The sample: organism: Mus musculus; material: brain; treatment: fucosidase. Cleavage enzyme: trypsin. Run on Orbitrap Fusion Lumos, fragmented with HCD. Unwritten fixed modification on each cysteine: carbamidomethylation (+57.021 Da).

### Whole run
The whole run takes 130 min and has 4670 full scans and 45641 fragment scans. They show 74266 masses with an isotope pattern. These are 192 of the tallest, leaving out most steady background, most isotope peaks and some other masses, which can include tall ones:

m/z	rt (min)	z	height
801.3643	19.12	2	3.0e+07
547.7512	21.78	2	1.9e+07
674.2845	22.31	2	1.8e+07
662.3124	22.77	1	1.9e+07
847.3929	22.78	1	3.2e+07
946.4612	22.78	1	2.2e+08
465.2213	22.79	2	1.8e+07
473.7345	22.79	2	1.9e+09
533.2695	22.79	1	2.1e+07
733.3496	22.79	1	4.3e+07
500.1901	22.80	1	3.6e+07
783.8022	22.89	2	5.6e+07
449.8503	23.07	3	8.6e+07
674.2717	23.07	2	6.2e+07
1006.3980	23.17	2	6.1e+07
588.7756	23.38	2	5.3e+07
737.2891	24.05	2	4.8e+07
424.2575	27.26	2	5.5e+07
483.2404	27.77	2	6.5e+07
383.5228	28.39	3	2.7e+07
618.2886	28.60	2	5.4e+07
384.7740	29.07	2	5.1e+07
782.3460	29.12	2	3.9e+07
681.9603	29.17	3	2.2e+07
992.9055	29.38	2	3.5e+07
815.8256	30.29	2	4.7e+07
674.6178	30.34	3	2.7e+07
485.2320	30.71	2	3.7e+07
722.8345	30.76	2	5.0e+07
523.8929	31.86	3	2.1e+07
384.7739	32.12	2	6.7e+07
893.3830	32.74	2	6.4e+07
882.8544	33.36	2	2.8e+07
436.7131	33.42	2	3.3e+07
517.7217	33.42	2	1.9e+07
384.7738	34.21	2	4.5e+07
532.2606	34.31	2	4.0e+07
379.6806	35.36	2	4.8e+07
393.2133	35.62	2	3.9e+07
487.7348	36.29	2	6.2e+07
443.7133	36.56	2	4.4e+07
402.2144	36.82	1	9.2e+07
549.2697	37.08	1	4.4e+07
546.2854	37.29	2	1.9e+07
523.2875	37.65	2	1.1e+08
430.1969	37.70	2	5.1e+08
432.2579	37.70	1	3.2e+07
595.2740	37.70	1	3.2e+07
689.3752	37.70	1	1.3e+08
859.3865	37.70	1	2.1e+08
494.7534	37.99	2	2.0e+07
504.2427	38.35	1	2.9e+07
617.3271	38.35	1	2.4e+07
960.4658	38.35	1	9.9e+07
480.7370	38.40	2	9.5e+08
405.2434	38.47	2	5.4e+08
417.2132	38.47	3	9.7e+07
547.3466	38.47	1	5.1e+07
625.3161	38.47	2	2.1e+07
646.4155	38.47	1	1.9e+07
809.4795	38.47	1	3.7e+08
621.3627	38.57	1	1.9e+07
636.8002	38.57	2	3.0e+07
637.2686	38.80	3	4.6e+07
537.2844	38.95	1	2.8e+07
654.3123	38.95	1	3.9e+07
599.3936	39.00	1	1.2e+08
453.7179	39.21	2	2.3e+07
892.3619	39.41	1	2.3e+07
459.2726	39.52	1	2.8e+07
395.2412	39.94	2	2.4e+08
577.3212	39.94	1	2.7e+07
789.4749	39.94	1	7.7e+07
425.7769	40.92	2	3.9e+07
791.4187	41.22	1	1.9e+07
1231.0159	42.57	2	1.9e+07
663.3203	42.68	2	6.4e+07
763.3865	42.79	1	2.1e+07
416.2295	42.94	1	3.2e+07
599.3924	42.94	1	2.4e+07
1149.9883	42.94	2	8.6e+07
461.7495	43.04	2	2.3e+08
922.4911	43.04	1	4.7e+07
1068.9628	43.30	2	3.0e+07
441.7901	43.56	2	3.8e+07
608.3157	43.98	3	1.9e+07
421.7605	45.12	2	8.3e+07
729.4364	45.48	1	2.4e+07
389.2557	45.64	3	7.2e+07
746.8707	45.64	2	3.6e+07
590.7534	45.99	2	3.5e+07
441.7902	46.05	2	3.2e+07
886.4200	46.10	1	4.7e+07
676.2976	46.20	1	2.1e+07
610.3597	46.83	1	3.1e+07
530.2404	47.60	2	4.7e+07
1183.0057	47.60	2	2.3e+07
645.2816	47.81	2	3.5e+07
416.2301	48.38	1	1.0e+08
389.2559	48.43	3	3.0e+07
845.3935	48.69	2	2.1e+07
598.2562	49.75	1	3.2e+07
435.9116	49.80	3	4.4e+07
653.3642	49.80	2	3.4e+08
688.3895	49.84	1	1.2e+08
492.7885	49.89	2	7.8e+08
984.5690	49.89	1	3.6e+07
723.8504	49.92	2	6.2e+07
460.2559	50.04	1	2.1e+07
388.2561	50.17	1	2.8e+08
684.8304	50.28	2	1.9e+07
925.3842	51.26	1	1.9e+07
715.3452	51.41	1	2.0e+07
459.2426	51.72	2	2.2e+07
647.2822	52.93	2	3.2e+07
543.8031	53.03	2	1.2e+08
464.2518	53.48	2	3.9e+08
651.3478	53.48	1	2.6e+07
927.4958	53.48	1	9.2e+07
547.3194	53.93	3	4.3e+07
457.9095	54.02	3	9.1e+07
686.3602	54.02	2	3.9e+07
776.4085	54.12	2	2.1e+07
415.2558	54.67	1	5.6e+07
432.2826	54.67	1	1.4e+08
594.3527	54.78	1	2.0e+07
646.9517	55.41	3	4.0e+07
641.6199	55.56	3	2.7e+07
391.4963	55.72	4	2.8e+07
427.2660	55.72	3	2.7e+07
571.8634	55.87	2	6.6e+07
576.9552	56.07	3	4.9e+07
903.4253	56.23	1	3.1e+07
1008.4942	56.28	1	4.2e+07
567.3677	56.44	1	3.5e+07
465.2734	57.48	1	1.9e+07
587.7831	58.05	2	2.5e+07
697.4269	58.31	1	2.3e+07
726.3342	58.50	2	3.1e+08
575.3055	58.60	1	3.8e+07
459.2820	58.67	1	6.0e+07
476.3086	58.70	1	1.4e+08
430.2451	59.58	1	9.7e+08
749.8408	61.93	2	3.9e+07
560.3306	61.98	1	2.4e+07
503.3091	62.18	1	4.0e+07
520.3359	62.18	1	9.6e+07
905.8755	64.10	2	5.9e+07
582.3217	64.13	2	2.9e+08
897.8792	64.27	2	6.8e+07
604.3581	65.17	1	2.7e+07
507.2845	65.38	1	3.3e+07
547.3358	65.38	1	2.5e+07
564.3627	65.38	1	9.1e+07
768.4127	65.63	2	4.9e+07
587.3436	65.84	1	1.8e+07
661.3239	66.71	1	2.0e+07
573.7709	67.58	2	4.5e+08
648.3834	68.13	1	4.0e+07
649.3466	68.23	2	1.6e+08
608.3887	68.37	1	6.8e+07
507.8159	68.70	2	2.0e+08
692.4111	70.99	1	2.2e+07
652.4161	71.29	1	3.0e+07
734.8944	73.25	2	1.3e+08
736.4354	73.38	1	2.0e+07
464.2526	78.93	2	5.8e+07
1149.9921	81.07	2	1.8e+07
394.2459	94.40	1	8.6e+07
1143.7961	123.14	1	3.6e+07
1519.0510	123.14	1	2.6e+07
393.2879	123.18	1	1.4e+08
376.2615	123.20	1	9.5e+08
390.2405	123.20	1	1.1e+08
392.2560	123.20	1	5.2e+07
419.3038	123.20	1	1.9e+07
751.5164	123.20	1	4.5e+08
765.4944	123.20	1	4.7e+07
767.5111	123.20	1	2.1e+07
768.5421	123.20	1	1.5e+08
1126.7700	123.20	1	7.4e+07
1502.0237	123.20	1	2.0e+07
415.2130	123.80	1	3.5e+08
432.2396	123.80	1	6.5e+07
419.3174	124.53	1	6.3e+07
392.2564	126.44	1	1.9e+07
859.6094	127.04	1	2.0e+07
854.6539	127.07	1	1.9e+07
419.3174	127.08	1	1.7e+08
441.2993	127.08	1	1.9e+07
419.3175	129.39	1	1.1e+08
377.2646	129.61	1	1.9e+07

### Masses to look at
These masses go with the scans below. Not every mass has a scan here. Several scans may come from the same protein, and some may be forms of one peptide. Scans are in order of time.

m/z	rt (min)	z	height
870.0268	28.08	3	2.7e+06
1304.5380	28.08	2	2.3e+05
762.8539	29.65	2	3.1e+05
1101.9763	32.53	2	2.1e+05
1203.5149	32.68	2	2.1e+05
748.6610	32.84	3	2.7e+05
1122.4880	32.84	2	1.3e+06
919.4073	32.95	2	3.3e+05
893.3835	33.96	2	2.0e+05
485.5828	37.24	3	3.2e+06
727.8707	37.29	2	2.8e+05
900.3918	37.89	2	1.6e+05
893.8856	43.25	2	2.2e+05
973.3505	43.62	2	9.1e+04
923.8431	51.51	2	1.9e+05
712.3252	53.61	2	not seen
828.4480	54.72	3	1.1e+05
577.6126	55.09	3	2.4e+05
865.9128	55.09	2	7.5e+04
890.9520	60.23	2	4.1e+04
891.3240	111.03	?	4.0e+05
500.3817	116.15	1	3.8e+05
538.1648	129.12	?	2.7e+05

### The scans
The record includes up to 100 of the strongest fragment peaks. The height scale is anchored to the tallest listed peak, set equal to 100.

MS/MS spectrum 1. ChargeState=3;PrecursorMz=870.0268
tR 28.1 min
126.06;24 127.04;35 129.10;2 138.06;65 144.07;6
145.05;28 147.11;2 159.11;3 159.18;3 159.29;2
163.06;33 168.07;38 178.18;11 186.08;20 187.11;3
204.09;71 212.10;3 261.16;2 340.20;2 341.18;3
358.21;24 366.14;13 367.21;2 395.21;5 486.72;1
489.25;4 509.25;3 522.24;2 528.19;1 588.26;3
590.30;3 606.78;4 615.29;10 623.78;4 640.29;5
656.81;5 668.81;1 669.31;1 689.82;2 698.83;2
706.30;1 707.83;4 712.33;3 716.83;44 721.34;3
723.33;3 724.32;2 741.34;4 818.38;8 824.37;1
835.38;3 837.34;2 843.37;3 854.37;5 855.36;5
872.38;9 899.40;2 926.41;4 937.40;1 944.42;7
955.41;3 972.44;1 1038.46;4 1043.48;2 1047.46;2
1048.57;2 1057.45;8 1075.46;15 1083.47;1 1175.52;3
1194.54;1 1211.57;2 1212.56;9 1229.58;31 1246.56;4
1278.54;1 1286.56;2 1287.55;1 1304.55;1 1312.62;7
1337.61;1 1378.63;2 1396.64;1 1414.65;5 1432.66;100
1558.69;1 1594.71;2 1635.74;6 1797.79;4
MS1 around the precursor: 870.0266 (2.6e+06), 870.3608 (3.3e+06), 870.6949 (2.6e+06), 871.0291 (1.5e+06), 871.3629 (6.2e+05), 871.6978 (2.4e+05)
Ranked matches:
  SVAHN(HexNAc2Hex6)MTMPNK (90%)
Protein: Gamma-aminobutyric acid receptor subunit alpha-1 (Gabra1, P62812) (or a close relative)
Fragment matches:
147.11 → y1
261.16 → y2
358.21 → y3
489.25 → y4
590.30 → y5
721.34 → y6
835.38 → y7
972.44 → y8
486.72 → y8(2+)
1043.48 → y9
522.24 → y9(2+)
187.11 → b2
395.21 → b4
509.25 → b5
640.29 → b6
741.34 → b7
872.38 → b8
1083.47 → b10
129.10 → y1-H2O
340.20 → y3-H2O
341.18 → y3-NH3
955.41 → y8-NH3
723.33 → b7-H2O
724.32 → b7-NH3
854.37 → b8-H2O
855.36 → b8-NH3
159.11 → a2
367.21 → a4
138.06 → ox HexNAc fragment
144.07 → ox HexNAc fragment
168.07 → ox HexNAc-2H2O
186.08 → ox HexNAc-H2O
204.09 → ox HexNAc
366.14 → ox HexHexNAc
528.19 → ox Hex2HexNAc
615.29 → Y0(2+)
716.83 → Y1(2+)
818.38 → Y2(2+)
899.40 → Y3(2+)
1229.58 → Y0
1432.66 → Y1
1635.74 → Y2
1797.79 → Y3
212.10 → internal-PN

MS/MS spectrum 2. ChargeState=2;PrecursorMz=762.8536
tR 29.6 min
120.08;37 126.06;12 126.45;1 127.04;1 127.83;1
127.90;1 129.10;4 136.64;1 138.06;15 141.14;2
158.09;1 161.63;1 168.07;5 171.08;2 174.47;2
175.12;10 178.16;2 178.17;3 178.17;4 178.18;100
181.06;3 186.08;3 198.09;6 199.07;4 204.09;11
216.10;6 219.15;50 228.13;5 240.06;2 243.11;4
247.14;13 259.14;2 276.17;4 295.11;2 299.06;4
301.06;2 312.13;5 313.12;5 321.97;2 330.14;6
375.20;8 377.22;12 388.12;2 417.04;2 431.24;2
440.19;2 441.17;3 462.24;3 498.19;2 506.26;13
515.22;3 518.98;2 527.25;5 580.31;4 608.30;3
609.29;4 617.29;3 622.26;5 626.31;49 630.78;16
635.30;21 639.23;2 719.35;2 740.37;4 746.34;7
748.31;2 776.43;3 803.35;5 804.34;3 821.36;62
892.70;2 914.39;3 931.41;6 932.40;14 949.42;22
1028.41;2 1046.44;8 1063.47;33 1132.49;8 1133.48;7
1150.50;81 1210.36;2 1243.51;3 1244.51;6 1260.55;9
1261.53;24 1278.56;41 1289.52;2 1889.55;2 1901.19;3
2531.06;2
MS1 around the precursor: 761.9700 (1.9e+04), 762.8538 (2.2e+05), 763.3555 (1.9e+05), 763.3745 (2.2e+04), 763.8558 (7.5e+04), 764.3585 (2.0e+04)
Ranked matches:
  FVQSNQGEEETTR (99%)
Protein: Thioredoxin-like protein 1 (Txnl1, Q8CDN6)
Fragment matches:
175.12 → y1
276.17 → y2
377.22 → y3
506.26 → y4
635.30 → y5
821.36 → y7
949.42 → y8
1063.47 → y9
1150.50 → y10
1278.56 → y11
247.14 → b2
375.20 → b3
462.24 → b4
158.09 → y1-NH3
259.14 → y2-NH3
617.29 → y5-H2O
803.35 → y7-H2O
804.34 → y7-NH3
931.41 → y8-H2O
932.40 → y8-NH3
1046.44 → y9-NH3
1132.49 → y10-H2O
1133.48 → y10-NH3
1260.55 → y11-H2O
1261.53 → y11-NH3
630.78 → y11-H2O(2+)
219.15 → a2
198.09 → internal-QS-H2O
216.10 → internal-QS
228.13 → internal-VQ
243.11 → internal-NQ
312.13 → internal-QSN-H2O
330.14 → internal-QSN
120.08 → immonium F

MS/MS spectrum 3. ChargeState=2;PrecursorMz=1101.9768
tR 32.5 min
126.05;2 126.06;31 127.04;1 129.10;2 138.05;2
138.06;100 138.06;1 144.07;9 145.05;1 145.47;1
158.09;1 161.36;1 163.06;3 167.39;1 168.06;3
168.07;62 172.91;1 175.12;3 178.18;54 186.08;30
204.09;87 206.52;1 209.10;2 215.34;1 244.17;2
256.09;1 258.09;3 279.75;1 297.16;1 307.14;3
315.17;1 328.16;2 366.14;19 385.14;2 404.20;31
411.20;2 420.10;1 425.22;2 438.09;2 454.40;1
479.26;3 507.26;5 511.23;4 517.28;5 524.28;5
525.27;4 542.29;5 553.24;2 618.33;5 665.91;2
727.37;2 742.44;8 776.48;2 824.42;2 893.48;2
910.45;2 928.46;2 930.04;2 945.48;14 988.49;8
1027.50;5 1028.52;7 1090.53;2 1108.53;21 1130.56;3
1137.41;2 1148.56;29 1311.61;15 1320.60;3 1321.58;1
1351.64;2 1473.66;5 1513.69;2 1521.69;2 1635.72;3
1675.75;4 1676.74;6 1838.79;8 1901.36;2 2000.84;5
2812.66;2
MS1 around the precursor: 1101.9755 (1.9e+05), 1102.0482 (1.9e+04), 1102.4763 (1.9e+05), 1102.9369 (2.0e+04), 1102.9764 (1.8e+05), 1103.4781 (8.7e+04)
Ranked matches:
  GGN(HexNAc3Hex4)VTLPCK (90%)
Protein: Hyaluronan and proteoglycan link protein 1 (Hapln1, Q9QUP5)
Fragment matches:
307.14 → y2
404.20 → y3
517.28 → y4
618.33 → y5
328.16 → b4
542.29 → b6
129.10 → y1-H2O
411.20 → b5-H2O
524.28 → b6-H2O
525.27 → b6-NH3
138.06 → ox HexNAc fragment
144.07 → ox HexNAc fragment
168.07 → ox HexNAc-2H2O
186.08 → ox HexNAc-H2O
204.09 → ox HexNAc
366.14 → ox HexHexNAc
945.48 → Y0
1148.56 → Y1
1351.64 → Y2
1513.69 → Y3
1675.75 → Y4
258.09 → internal-PC
297.16 → internal-NVT-H2O
315.17 → internal-NVT
1676.74 → Y4 M+1

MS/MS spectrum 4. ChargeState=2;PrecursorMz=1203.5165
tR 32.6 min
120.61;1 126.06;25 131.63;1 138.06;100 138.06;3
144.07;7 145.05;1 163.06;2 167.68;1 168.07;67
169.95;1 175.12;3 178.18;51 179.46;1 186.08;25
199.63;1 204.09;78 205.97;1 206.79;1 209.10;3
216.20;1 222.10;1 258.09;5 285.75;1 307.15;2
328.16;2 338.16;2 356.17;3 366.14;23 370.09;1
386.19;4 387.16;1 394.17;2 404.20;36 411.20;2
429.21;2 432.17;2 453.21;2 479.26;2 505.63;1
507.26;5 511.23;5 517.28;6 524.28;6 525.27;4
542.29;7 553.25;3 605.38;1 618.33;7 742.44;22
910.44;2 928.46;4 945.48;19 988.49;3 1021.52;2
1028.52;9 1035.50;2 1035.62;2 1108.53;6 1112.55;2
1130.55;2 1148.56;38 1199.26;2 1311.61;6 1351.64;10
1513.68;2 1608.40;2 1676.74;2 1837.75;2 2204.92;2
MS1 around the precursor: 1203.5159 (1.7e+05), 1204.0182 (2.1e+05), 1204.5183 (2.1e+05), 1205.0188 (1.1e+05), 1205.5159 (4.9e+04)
Ranked matches:
  GGN(HexNAc4Hex4)VTLPCK (90%)
Protein: Hyaluronan and proteoglycan link protein 1 (Hapln1, Q9QUP5)
Fragment matches:
307.15 → y2
404.20 → y3
517.28 → y4
618.33 → y5
328.16 → b4
429.21 → b5
542.29 → b6
386.19 → y3-H2O
411.20 → b5-H2O
524.28 → b6-H2O
525.27 → b6-NH3
138.06 → ox HexNAc fragment
144.07 → ox HexNAc fragment
168.07 → ox HexNAc-2H2O
186.08 → ox HexNAc-H2O
204.09 → ox HexNAc
366.14 → ox HexHexNAc
945.48 → Y0
1148.56 → Y1
1351.64 → Y2
258.09 → internal-PC

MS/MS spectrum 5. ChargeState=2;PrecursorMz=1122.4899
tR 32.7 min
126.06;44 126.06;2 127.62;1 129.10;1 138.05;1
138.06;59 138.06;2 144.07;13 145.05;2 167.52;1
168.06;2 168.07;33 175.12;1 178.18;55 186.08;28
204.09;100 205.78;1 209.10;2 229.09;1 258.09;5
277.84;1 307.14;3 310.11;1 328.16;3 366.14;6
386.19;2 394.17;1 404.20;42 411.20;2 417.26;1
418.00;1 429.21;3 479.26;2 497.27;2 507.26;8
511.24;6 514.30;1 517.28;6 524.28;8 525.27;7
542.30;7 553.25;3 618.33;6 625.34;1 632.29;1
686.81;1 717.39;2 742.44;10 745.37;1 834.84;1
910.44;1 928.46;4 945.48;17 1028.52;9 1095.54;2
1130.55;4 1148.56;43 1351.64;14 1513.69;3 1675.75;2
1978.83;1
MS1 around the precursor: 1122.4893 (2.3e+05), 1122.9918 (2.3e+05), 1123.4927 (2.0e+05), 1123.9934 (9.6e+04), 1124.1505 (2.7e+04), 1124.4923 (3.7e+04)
Ranked matches:
  GGN(HexNAc4Hex3)VTLPCK (90%)
Protein: Hyaluronan and proteoglycan link protein 1 (Hapln1, Q9QUP5)
Fragment matches:
307.14 → y2
404.20 → y3
517.28 → y4
618.33 → y5
229.09 → b3
328.16 → b4
429.21 → b5
542.30 → b6
129.10 → y1-H2O
386.19 → y3-H2O
411.20 → b5-H2O
524.28 → b6-H2O
525.27 → b6-NH3
514.30 → a6
138.06 → ox HexNAc fragment
144.07 → ox HexNAc fragment
168.07 → ox HexNAc-2H2O
186.08 → ox HexNAc-H2O
204.09 → ox HexNAc
366.14 → ox HexHexNAc
945.48 → Y0
1148.56 → Y1
1351.64 → Y2
1513.69 → Y3
1675.75 → Y4
258.09 → internal-PC

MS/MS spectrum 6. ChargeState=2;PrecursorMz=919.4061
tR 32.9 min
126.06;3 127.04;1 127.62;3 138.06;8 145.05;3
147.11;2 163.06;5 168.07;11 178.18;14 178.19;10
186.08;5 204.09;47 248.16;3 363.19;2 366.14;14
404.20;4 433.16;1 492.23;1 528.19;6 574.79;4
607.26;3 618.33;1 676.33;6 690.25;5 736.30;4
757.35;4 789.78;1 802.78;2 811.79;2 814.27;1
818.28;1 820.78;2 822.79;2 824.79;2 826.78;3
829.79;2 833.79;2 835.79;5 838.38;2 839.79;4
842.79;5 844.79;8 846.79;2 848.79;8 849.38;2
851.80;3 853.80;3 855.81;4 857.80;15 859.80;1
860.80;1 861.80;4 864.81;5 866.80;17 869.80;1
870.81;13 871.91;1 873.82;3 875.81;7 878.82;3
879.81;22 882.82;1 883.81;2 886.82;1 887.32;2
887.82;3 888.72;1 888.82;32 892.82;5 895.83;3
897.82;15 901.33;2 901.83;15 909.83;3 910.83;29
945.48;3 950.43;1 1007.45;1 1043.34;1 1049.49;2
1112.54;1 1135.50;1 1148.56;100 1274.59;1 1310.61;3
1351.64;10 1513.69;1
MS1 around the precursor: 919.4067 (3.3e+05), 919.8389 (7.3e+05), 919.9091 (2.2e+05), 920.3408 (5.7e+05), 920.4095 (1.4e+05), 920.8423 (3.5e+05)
Ranked matches:
  GGN(HexNAc2Hex3)VTLPCK (90%)
Protein: Hyaluronan and proteoglycan link protein 1 (Hapln1, Q9QUP5)
Fragment matches:
147.11 → y1
404.20 → y3
618.33 → y5
138.06 → ox HexNAc fragment
168.07 → ox HexNAc-2H2O
186.08 → ox HexNAc-H2O
204.09 → ox HexNAc
366.14 → ox HexHexNAc
528.19 → ox Hex2HexNAc
574.79 → Y1(2+)
676.33 → Y2(2+)
757.35 → Y3(2+)
838.38 → Y4(2+)
945.48 → Y0
1148.56 → Y1
1351.64 → Y2
1513.69 → Y3

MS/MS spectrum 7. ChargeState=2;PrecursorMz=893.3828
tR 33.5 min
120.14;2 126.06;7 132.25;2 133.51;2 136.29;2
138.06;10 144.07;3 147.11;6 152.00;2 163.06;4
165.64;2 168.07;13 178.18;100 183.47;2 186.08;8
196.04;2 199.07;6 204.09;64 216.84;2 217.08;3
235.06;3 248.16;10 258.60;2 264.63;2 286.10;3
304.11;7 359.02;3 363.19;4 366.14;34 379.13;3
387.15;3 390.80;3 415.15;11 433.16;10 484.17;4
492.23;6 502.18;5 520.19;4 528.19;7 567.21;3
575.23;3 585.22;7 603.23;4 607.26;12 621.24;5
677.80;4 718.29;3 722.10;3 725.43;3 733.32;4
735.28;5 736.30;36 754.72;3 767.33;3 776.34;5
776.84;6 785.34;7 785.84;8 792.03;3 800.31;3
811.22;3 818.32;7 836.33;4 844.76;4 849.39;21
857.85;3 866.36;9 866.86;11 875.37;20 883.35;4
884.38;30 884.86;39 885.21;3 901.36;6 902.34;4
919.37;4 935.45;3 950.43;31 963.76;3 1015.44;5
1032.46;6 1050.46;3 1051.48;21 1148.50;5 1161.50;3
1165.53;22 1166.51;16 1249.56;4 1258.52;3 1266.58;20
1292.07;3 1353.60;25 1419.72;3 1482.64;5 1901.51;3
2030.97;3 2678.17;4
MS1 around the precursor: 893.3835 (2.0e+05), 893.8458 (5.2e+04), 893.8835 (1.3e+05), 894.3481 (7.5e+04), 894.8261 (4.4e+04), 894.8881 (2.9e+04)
Ranked matches:
  ESSESTNTTIEDEDTK (99%)
Protein: Calcium/calmodulin-dependent protein kinase type II subunit alpha (Camk2a, P11798)
Fragment matches:
147.11 → y1
248.16 → y2
363.19 → y3
492.23 → y4
607.26 → y5
736.30 → y6
849.39 → y7
950.43 → y8
1051.48 → y9
1165.53 → y10
1266.58 → y11
1353.60 → y12
1482.64 → y13
785.34 → y14(2+)
217.08 → b2
304.11 → b3
433.16 → b4
520.19 → b5
621.24 → b6
735.28 → b7
836.33 → b8
1050.46 → b10
718.29 → y6-H2O
1148.50 → y10-NH3
733.32 → y13-NH3(2+)
776.34 → y14-H2O(2+)
776.84 → y14-NH3(2+)
199.07 → b2-H2O
286.10 → b3-H2O
415.15 → b4-H2O
502.18 → b5-H2O
603.23 → b6-H2O
818.32 → b8-H2O
919.37 → b9-H2O
1032.46 → b10-H2O
1161.50 → b11-H2O
884.38 → precursor-H2O(2+)
884.86 → precursor-NH3(2+)
785.84 → y14(2+) M+1

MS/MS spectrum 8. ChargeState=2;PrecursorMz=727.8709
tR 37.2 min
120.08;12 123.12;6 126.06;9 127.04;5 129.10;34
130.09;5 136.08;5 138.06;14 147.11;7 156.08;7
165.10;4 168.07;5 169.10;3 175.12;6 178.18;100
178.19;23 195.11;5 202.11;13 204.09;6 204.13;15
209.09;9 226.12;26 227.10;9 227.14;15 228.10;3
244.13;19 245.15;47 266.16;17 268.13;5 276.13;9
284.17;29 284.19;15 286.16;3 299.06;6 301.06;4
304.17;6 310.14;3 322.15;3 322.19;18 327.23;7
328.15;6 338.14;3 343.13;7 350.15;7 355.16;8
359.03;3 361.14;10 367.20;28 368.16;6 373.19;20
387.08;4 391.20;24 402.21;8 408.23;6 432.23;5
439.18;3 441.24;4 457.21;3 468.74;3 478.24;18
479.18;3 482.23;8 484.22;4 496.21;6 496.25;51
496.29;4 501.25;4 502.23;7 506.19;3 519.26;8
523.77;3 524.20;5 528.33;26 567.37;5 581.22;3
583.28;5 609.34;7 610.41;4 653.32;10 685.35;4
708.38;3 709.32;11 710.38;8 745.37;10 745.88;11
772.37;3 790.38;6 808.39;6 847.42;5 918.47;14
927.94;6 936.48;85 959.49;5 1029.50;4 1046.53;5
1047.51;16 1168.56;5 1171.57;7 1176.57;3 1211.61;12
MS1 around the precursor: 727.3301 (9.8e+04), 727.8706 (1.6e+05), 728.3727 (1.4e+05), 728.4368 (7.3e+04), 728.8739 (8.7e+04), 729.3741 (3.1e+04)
Ranked matches:
  DKFQPETLPDHK (99%)
Protein: Tissue alpha-L-fucosidase (FUCA1, Q2KIM0, Bos taurus)
Fragment matches:
147.11 → y1
284.17 → y2
496.25 → y4
609.34 → y5
710.38 → y6
936.48 → y8
468.74 → y8(2+)
1211.61 → y10
244.13 → b2
391.20 → b3
519.26 → b4
959.49 → b8
1171.57 → b10
129.10 → y1-H2O
130.09 → y1-NH3
266.16 → y2-H2O
478.24 → y4-H2O
918.47 → y8-H2O
1046.53 → y9-H2O
1047.51 → y9-NH3
523.77 → y9-H2O(2+)
226.12 → b2-H2O
227.10 → b2-NH3
373.19 → b3-H2O
501.25 → b4-H2O
502.23 → b4-NH3
310.14 → internal-PET-H2O
328.15 → internal-PET
350.15 → internal-PDH
355.16 → internal-QPE
441.24 → internal-PETL
653.32 → internal-PETLPD
120.08 → immonium F

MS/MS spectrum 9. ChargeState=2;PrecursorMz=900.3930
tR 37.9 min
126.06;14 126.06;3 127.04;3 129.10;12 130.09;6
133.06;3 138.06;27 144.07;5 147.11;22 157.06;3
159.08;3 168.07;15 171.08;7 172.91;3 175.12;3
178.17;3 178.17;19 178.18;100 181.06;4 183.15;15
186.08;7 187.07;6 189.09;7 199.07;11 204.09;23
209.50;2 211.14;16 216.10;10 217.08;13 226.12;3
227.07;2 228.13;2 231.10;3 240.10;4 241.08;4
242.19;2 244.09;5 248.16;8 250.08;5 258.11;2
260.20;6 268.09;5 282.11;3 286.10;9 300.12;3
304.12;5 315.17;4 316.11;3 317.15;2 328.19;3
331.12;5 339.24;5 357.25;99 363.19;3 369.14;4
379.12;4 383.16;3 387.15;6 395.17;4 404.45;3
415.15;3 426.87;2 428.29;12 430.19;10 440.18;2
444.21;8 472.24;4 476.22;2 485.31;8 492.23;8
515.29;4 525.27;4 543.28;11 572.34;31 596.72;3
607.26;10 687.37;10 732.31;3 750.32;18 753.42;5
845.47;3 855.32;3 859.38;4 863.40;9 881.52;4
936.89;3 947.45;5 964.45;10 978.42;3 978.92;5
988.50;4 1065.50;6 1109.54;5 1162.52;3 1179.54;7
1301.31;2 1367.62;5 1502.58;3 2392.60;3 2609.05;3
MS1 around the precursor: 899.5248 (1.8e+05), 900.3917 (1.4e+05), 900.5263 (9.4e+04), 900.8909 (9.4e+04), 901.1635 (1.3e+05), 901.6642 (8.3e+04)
Compared with scan 7, this peptide measures about 14.02 Da heavier. The peaks in common include scan 7's b2, b3, y1, y2, y3, y4 and y5. Moved by the same mass: that scan's y6 to 750.32, y7 to 863.40, y8 to 964.45, y9 to 1065.50, y10 to 1179.54.
Ranked matches:
  ESSESTNTTIE(me)DEDTK (90%)
Protein: Calcium/calmodulin-dependent protein kinase type II subunit alpha (Camk2a, P11798)
Fragment matches:
147.11 → y1
248.16 → y2
363.19 → y3
492.23 → y4
607.26 → y5
750.32 → y6
863.40 → y7
964.45 → y8
1065.50 → y9
1179.54 → y10
1367.62 → y12
217.08 → b2
304.12 → b3
129.10 → y1-H2O
130.09 → y1-NH3
732.31 → y6-H2O
1162.52 → y10-NH3
199.07 → b2-H2O
286.10 → b3-H2O
415.15 → b4-H2O
189.09 → a2
317.15 → internal-TNT

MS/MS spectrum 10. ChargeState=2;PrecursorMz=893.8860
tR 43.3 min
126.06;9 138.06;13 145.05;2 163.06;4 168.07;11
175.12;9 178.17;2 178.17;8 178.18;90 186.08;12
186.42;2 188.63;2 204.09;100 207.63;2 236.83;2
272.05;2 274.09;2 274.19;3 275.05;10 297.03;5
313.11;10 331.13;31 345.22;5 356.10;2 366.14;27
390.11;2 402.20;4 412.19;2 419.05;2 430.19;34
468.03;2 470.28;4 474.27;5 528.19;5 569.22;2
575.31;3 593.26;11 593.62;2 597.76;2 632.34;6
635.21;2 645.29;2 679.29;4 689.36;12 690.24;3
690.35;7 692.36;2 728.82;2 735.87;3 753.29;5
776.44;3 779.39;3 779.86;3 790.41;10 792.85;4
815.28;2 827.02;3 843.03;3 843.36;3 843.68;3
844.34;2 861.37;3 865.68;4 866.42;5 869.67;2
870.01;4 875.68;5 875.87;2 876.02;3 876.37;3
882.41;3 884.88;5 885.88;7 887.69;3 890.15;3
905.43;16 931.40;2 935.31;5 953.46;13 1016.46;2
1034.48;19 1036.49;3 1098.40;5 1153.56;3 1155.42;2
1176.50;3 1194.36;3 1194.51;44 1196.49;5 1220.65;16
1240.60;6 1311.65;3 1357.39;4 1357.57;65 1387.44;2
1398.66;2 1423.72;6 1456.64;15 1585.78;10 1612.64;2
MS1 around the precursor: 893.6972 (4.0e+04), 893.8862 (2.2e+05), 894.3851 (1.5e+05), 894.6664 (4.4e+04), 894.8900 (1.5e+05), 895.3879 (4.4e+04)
Ranked matches:
  DSQVYCEDTGGTEAVR (99%)
Protein: Non-lysosomal glucosylceramidase (Gba2, Q69ZF3)
Fragment matches:
175.12 → y1
274.19 → y2
345.22 → y3
474.27 → y4
575.31 → y5
632.34 → y6
689.36 → y7
790.41 → y8
905.43 → y9
1034.48 → y10
1194.51 → y11
597.76 → y11(2+)
1357.57 → y12
679.29 → y12(2+)
1456.64 → y13
728.82 → y13(2+)
792.85 → y14(2+)
331.13 → b3
430.19 → b4
593.26 → b5
753.29 → b6
1098.40 → b9
1155.42 → b10
1612.64 → b15
1016.46 → y10-H2O
1176.50 → y11-H2O
313.11 → b3-H2O
412.19 → b4-H2O
402.20 → a4
884.88 → precursor-H2O(2+)

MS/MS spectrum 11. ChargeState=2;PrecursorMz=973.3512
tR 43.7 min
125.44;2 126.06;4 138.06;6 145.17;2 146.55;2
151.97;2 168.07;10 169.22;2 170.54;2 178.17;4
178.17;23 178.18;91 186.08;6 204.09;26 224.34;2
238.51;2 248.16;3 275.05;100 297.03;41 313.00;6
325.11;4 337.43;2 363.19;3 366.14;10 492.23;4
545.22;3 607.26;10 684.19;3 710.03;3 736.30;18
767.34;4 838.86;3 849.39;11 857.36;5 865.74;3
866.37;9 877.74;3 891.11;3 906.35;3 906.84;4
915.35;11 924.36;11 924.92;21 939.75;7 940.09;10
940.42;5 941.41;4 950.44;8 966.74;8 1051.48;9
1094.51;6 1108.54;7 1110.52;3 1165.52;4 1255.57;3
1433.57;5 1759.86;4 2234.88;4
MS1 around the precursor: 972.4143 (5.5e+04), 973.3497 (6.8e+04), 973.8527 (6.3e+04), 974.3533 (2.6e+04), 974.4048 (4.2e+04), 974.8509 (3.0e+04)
Ranked matches:
  ES(ph)SES(ph)TNTTIEDEDTK (35%)
  ESS(ph)ES(ph)TNTTIEDEDTK (25%)
  ES(ph)SEST(ph)NTTIEDEDTK (10%)
  ESS(ph)EST(ph)NTTIEDEDTK (10%)
  something else (20%)
Protein: Calcium/calmodulin-dependent protein kinase type II subunit alpha (Camk2a, P11798)
Fragment matches for the leading candidate:
248.16 → y2
363.19 → y3
492.23 → y4
607.26 → y5
736.30 → y6
849.39 → y7
950.44 → y8
1051.48 → y9
1165.52 → y10
1433.57 → y12
924.36 → precursor-H3PO4(2+)

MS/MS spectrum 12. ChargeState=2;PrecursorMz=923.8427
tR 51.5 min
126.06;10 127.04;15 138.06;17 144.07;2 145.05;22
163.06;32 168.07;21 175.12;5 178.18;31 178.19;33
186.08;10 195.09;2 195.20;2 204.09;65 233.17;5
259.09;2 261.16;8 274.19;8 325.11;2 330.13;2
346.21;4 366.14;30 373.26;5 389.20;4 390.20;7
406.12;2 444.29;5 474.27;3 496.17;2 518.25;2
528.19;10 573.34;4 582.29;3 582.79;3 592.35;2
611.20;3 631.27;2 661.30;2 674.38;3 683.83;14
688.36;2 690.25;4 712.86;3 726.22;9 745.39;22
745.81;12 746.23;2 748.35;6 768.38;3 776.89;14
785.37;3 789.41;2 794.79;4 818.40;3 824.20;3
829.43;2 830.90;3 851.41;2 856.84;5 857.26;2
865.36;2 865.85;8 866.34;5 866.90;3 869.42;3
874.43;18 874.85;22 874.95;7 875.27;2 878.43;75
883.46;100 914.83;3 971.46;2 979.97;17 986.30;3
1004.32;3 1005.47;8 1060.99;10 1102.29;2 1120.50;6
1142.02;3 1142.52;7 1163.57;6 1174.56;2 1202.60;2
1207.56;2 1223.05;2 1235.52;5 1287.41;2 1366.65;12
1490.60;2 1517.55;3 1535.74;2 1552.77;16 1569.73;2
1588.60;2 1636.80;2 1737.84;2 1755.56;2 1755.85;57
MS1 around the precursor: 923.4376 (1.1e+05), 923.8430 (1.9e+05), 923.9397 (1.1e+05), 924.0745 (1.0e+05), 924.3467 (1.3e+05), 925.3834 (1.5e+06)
Ranked matches:
  EEAS(ph)DDDMEGDEAVVR (99%)
Protein: U5 small nuclear ribonucleoprotein 200 kDa helicase (Snrnp200, Q6P4T2)
Fragment matches:
175.12 → y1
274.19 → y2
373.26 → y3
444.29 → y4
573.34 → y5
688.36 → y6
745.39 → y7
874.43 → y8
1005.47 → y9
1120.50 → y10
1235.52 → y11
1517.55 → y13
1588.60 → y14
794.79 → y14(2+)
259.09 → b2
330.13 → b3
1102.29 → b9
1490.60 → y14-H3PO4
745.81 → y14-H3PO4(2+)
824.20 → b7-H2O
875.27 → b8-H3PO4
1004.32 → b9-H3PO4
874.85 → precursor-H3PO4(2+)
914.83 → precursor-H2O(2+)

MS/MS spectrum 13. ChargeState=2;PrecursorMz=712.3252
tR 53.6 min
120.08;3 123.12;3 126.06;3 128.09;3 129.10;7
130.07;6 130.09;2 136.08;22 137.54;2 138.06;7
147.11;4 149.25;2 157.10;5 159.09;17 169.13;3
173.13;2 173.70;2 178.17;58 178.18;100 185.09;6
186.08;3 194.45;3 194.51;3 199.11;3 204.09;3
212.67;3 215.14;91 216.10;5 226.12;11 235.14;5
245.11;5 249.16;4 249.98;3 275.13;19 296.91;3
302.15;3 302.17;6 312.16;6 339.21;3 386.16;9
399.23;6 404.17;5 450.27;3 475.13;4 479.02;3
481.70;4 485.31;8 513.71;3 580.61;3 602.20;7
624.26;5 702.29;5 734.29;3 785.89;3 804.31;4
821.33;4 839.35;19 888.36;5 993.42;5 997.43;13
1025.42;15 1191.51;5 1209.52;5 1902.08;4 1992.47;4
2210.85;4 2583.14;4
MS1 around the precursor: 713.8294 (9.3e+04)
Ranked matches:
  HHEGYTNWPSPV (99%)
Protein: Tissue alpha-L-fucosidase (FUCA1, Q2KIM0, Bos taurus)
Fragment matches:
215.14 → y2
302.17 → y3
399.23 → y4
275.13 → b2
404.17 → b3
624.26 → b5
839.35 → b7
1025.42 → b8
1209.52 → b10
386.16 → b3-H2O
821.33 → b7-H2O
1191.51 → b10-H2O
997.43 → a8
136.08 → immonium Y
159.09 → immonium W

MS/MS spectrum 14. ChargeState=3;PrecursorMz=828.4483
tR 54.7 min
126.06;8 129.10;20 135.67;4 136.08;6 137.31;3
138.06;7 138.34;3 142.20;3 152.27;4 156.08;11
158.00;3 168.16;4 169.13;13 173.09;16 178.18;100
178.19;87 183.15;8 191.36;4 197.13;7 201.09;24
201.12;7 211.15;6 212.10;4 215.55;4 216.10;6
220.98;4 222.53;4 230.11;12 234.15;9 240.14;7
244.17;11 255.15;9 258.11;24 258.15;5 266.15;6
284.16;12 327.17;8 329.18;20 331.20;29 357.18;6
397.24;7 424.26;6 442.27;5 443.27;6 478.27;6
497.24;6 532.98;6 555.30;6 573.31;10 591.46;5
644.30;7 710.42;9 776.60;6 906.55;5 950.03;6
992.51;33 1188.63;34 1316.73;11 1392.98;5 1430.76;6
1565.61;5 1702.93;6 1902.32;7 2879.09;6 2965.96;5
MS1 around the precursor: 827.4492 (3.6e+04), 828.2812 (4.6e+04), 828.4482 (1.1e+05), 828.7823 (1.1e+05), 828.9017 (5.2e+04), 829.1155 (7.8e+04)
Ranked matches:
  AEGVTQPVSLANKPVPTQSTFPSK (90%)
Protein: YLP motif-containing protein 1 (Ylpm1, D3YWX2)
Fragment matches:
234.15 → y2
331.20 → y3
478.27 → y4
992.51 → y9
1188.63 → y11
1316.73 → y12
1430.76 → y13
201.09 → b2
258.11 → b3
357.18 → b4
129.10 → y1-H2O
173.09 → a2
230.11 → a3
329.18 → a4
240.14 → internal-GVT-H2O
258.15 → internal-GVT
266.15 → internal-PVS-H2O
284.16 → internal-PVS
327.17 → internal-TQP
397.24 → internal-PVSL

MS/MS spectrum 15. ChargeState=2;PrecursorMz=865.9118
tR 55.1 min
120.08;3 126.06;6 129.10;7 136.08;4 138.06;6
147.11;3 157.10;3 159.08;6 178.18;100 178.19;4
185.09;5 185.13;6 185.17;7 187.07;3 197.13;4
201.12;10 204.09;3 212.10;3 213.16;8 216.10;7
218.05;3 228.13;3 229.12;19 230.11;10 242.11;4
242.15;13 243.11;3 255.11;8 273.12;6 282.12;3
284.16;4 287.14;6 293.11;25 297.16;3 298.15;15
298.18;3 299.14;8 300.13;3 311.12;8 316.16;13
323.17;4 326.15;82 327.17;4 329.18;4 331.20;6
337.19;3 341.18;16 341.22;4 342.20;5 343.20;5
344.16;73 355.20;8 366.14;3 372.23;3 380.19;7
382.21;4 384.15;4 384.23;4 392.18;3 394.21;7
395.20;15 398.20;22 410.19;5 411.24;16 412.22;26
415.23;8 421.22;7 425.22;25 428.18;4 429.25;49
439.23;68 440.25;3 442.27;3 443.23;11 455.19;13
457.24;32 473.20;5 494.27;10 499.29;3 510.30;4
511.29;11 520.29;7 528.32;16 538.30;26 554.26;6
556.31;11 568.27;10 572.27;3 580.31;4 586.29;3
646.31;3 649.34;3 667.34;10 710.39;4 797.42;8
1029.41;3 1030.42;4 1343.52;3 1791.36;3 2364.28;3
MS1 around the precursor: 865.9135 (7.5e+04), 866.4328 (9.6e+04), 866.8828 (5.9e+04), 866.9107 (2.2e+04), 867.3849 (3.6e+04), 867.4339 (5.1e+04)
Ranked matches:
  GEETAM(ox)WISGPGPAPSK (90%)
Protein: cAMP and cAMP-inhibited cGMP 3',5'-cyclic phosphodiesterase 10A (Pde10a, Q8CA95)
Fragment matches:
147.11 → y1
331.20 → y3
499.29 → y5
556.31 → y6
710.39 → y8
797.42 → y9
187.07 → b2
129.10 → y1-H2O
384.23 → y4-H2O
538.30 → y6-H2O
159.08 → a2

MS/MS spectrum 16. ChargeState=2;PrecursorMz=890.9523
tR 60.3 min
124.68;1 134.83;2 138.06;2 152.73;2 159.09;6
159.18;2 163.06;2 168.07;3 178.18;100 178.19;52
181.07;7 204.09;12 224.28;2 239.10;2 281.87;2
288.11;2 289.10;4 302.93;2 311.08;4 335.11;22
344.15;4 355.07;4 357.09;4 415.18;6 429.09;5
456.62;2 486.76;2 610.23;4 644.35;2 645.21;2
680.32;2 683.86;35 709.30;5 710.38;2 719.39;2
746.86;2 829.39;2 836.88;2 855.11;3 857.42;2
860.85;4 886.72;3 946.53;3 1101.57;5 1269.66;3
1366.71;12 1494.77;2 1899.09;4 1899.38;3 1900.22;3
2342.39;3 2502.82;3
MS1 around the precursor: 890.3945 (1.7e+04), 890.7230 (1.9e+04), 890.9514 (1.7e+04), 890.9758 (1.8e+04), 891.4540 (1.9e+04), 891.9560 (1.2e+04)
Ranked matches:
  DVEAPPAPQNSQLTWK (75%)
  something else (25%)
Protein: Striatin-3 (Strn3, Q9ERG2), if the peptide is right
Fragment matches:
1101.57 → y9
1269.66 → y11
1366.71 → y12
683.86 → y12(2+)
719.39 → y13(2+)
344.15 → b3
415.18 → b4
680.32 → b7
710.38 → y13-H2O(2+)
159.09 → immonium W

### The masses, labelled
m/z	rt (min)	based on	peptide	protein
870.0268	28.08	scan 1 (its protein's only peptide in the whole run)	SVAHN(HexNAc2Hex6)MTMPNK	Gabra1 (or a close relative) (rests on one peptide)
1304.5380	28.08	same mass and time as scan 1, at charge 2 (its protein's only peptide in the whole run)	SVAHN(HexNAc2Hex6)MTMPNK	Gabra1 (or a close relative) (rests on one peptide)
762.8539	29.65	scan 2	FVQSNQGEEETTR	Txnl1
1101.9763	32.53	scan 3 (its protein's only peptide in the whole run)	GGN(HexNAc3Hex4)VTLPCK	Hapln1 (rests on one peptide)
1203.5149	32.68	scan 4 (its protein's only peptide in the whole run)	GGN(HexNAc4Hex4)VTLPCK	Hapln1 (rests on one peptide)
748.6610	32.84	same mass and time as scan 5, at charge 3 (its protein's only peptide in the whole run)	GGN(HexNAc4Hex3)VTLPCK	Hapln1 (rests on one peptide)
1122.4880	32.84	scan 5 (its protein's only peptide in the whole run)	GGN(HexNAc4Hex3)VTLPCK	Hapln1 (rests on one peptide)
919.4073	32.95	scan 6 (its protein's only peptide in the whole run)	GGN(HexNAc2Hex3)VTLPCK	Hapln1 (rests on one peptide)
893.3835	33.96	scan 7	ESSESTNTTIEDEDTK	Camk2a
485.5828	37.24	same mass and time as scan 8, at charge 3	DKFQPETLPDHK	FUCA1
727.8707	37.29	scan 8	DKFQPETLPDHK	FUCA1
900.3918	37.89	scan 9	ESSESTNTTIE(me)DEDTK	Camk2a
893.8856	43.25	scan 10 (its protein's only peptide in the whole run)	DSQVYCEDTGGTEAVR	Gba2 (rests on one peptide)
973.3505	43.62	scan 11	ES(ph)SES(ph)TNTTIEDEDTK (site uncertain)	Camk2a
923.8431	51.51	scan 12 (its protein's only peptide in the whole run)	EEAS(ph)DDDMEGDEAVVR	Snrnp200 (rests on one peptide)
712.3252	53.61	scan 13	HHEGYTNWPSPV	FUCA1
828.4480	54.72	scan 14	AEGVTQPVSLANKPVPTQSTFPSK	Ylpm1
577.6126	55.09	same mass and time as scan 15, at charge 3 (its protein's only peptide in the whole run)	GEETAM(ox)WISGPGPAPSK	Pde10a (rests on one peptide)
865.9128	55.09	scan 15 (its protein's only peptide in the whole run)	GEETAM(ox)WISGPGPAPSK	Pde10a (rests on one peptide)
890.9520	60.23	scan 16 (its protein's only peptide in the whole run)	DVEAPPAPQNSQLTWK (uncertain)	Strn3, if the peptide is right (rests on one peptide)
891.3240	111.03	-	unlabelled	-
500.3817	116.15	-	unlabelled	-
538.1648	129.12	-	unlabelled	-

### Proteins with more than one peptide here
- Scans 8 and 13: 2 peptides of Tissue alpha-L-fucosidase (FUCA1, Q2KIM0, Bos taurus). These scans cover residues 141-152 and 284-295 of its 468 residues.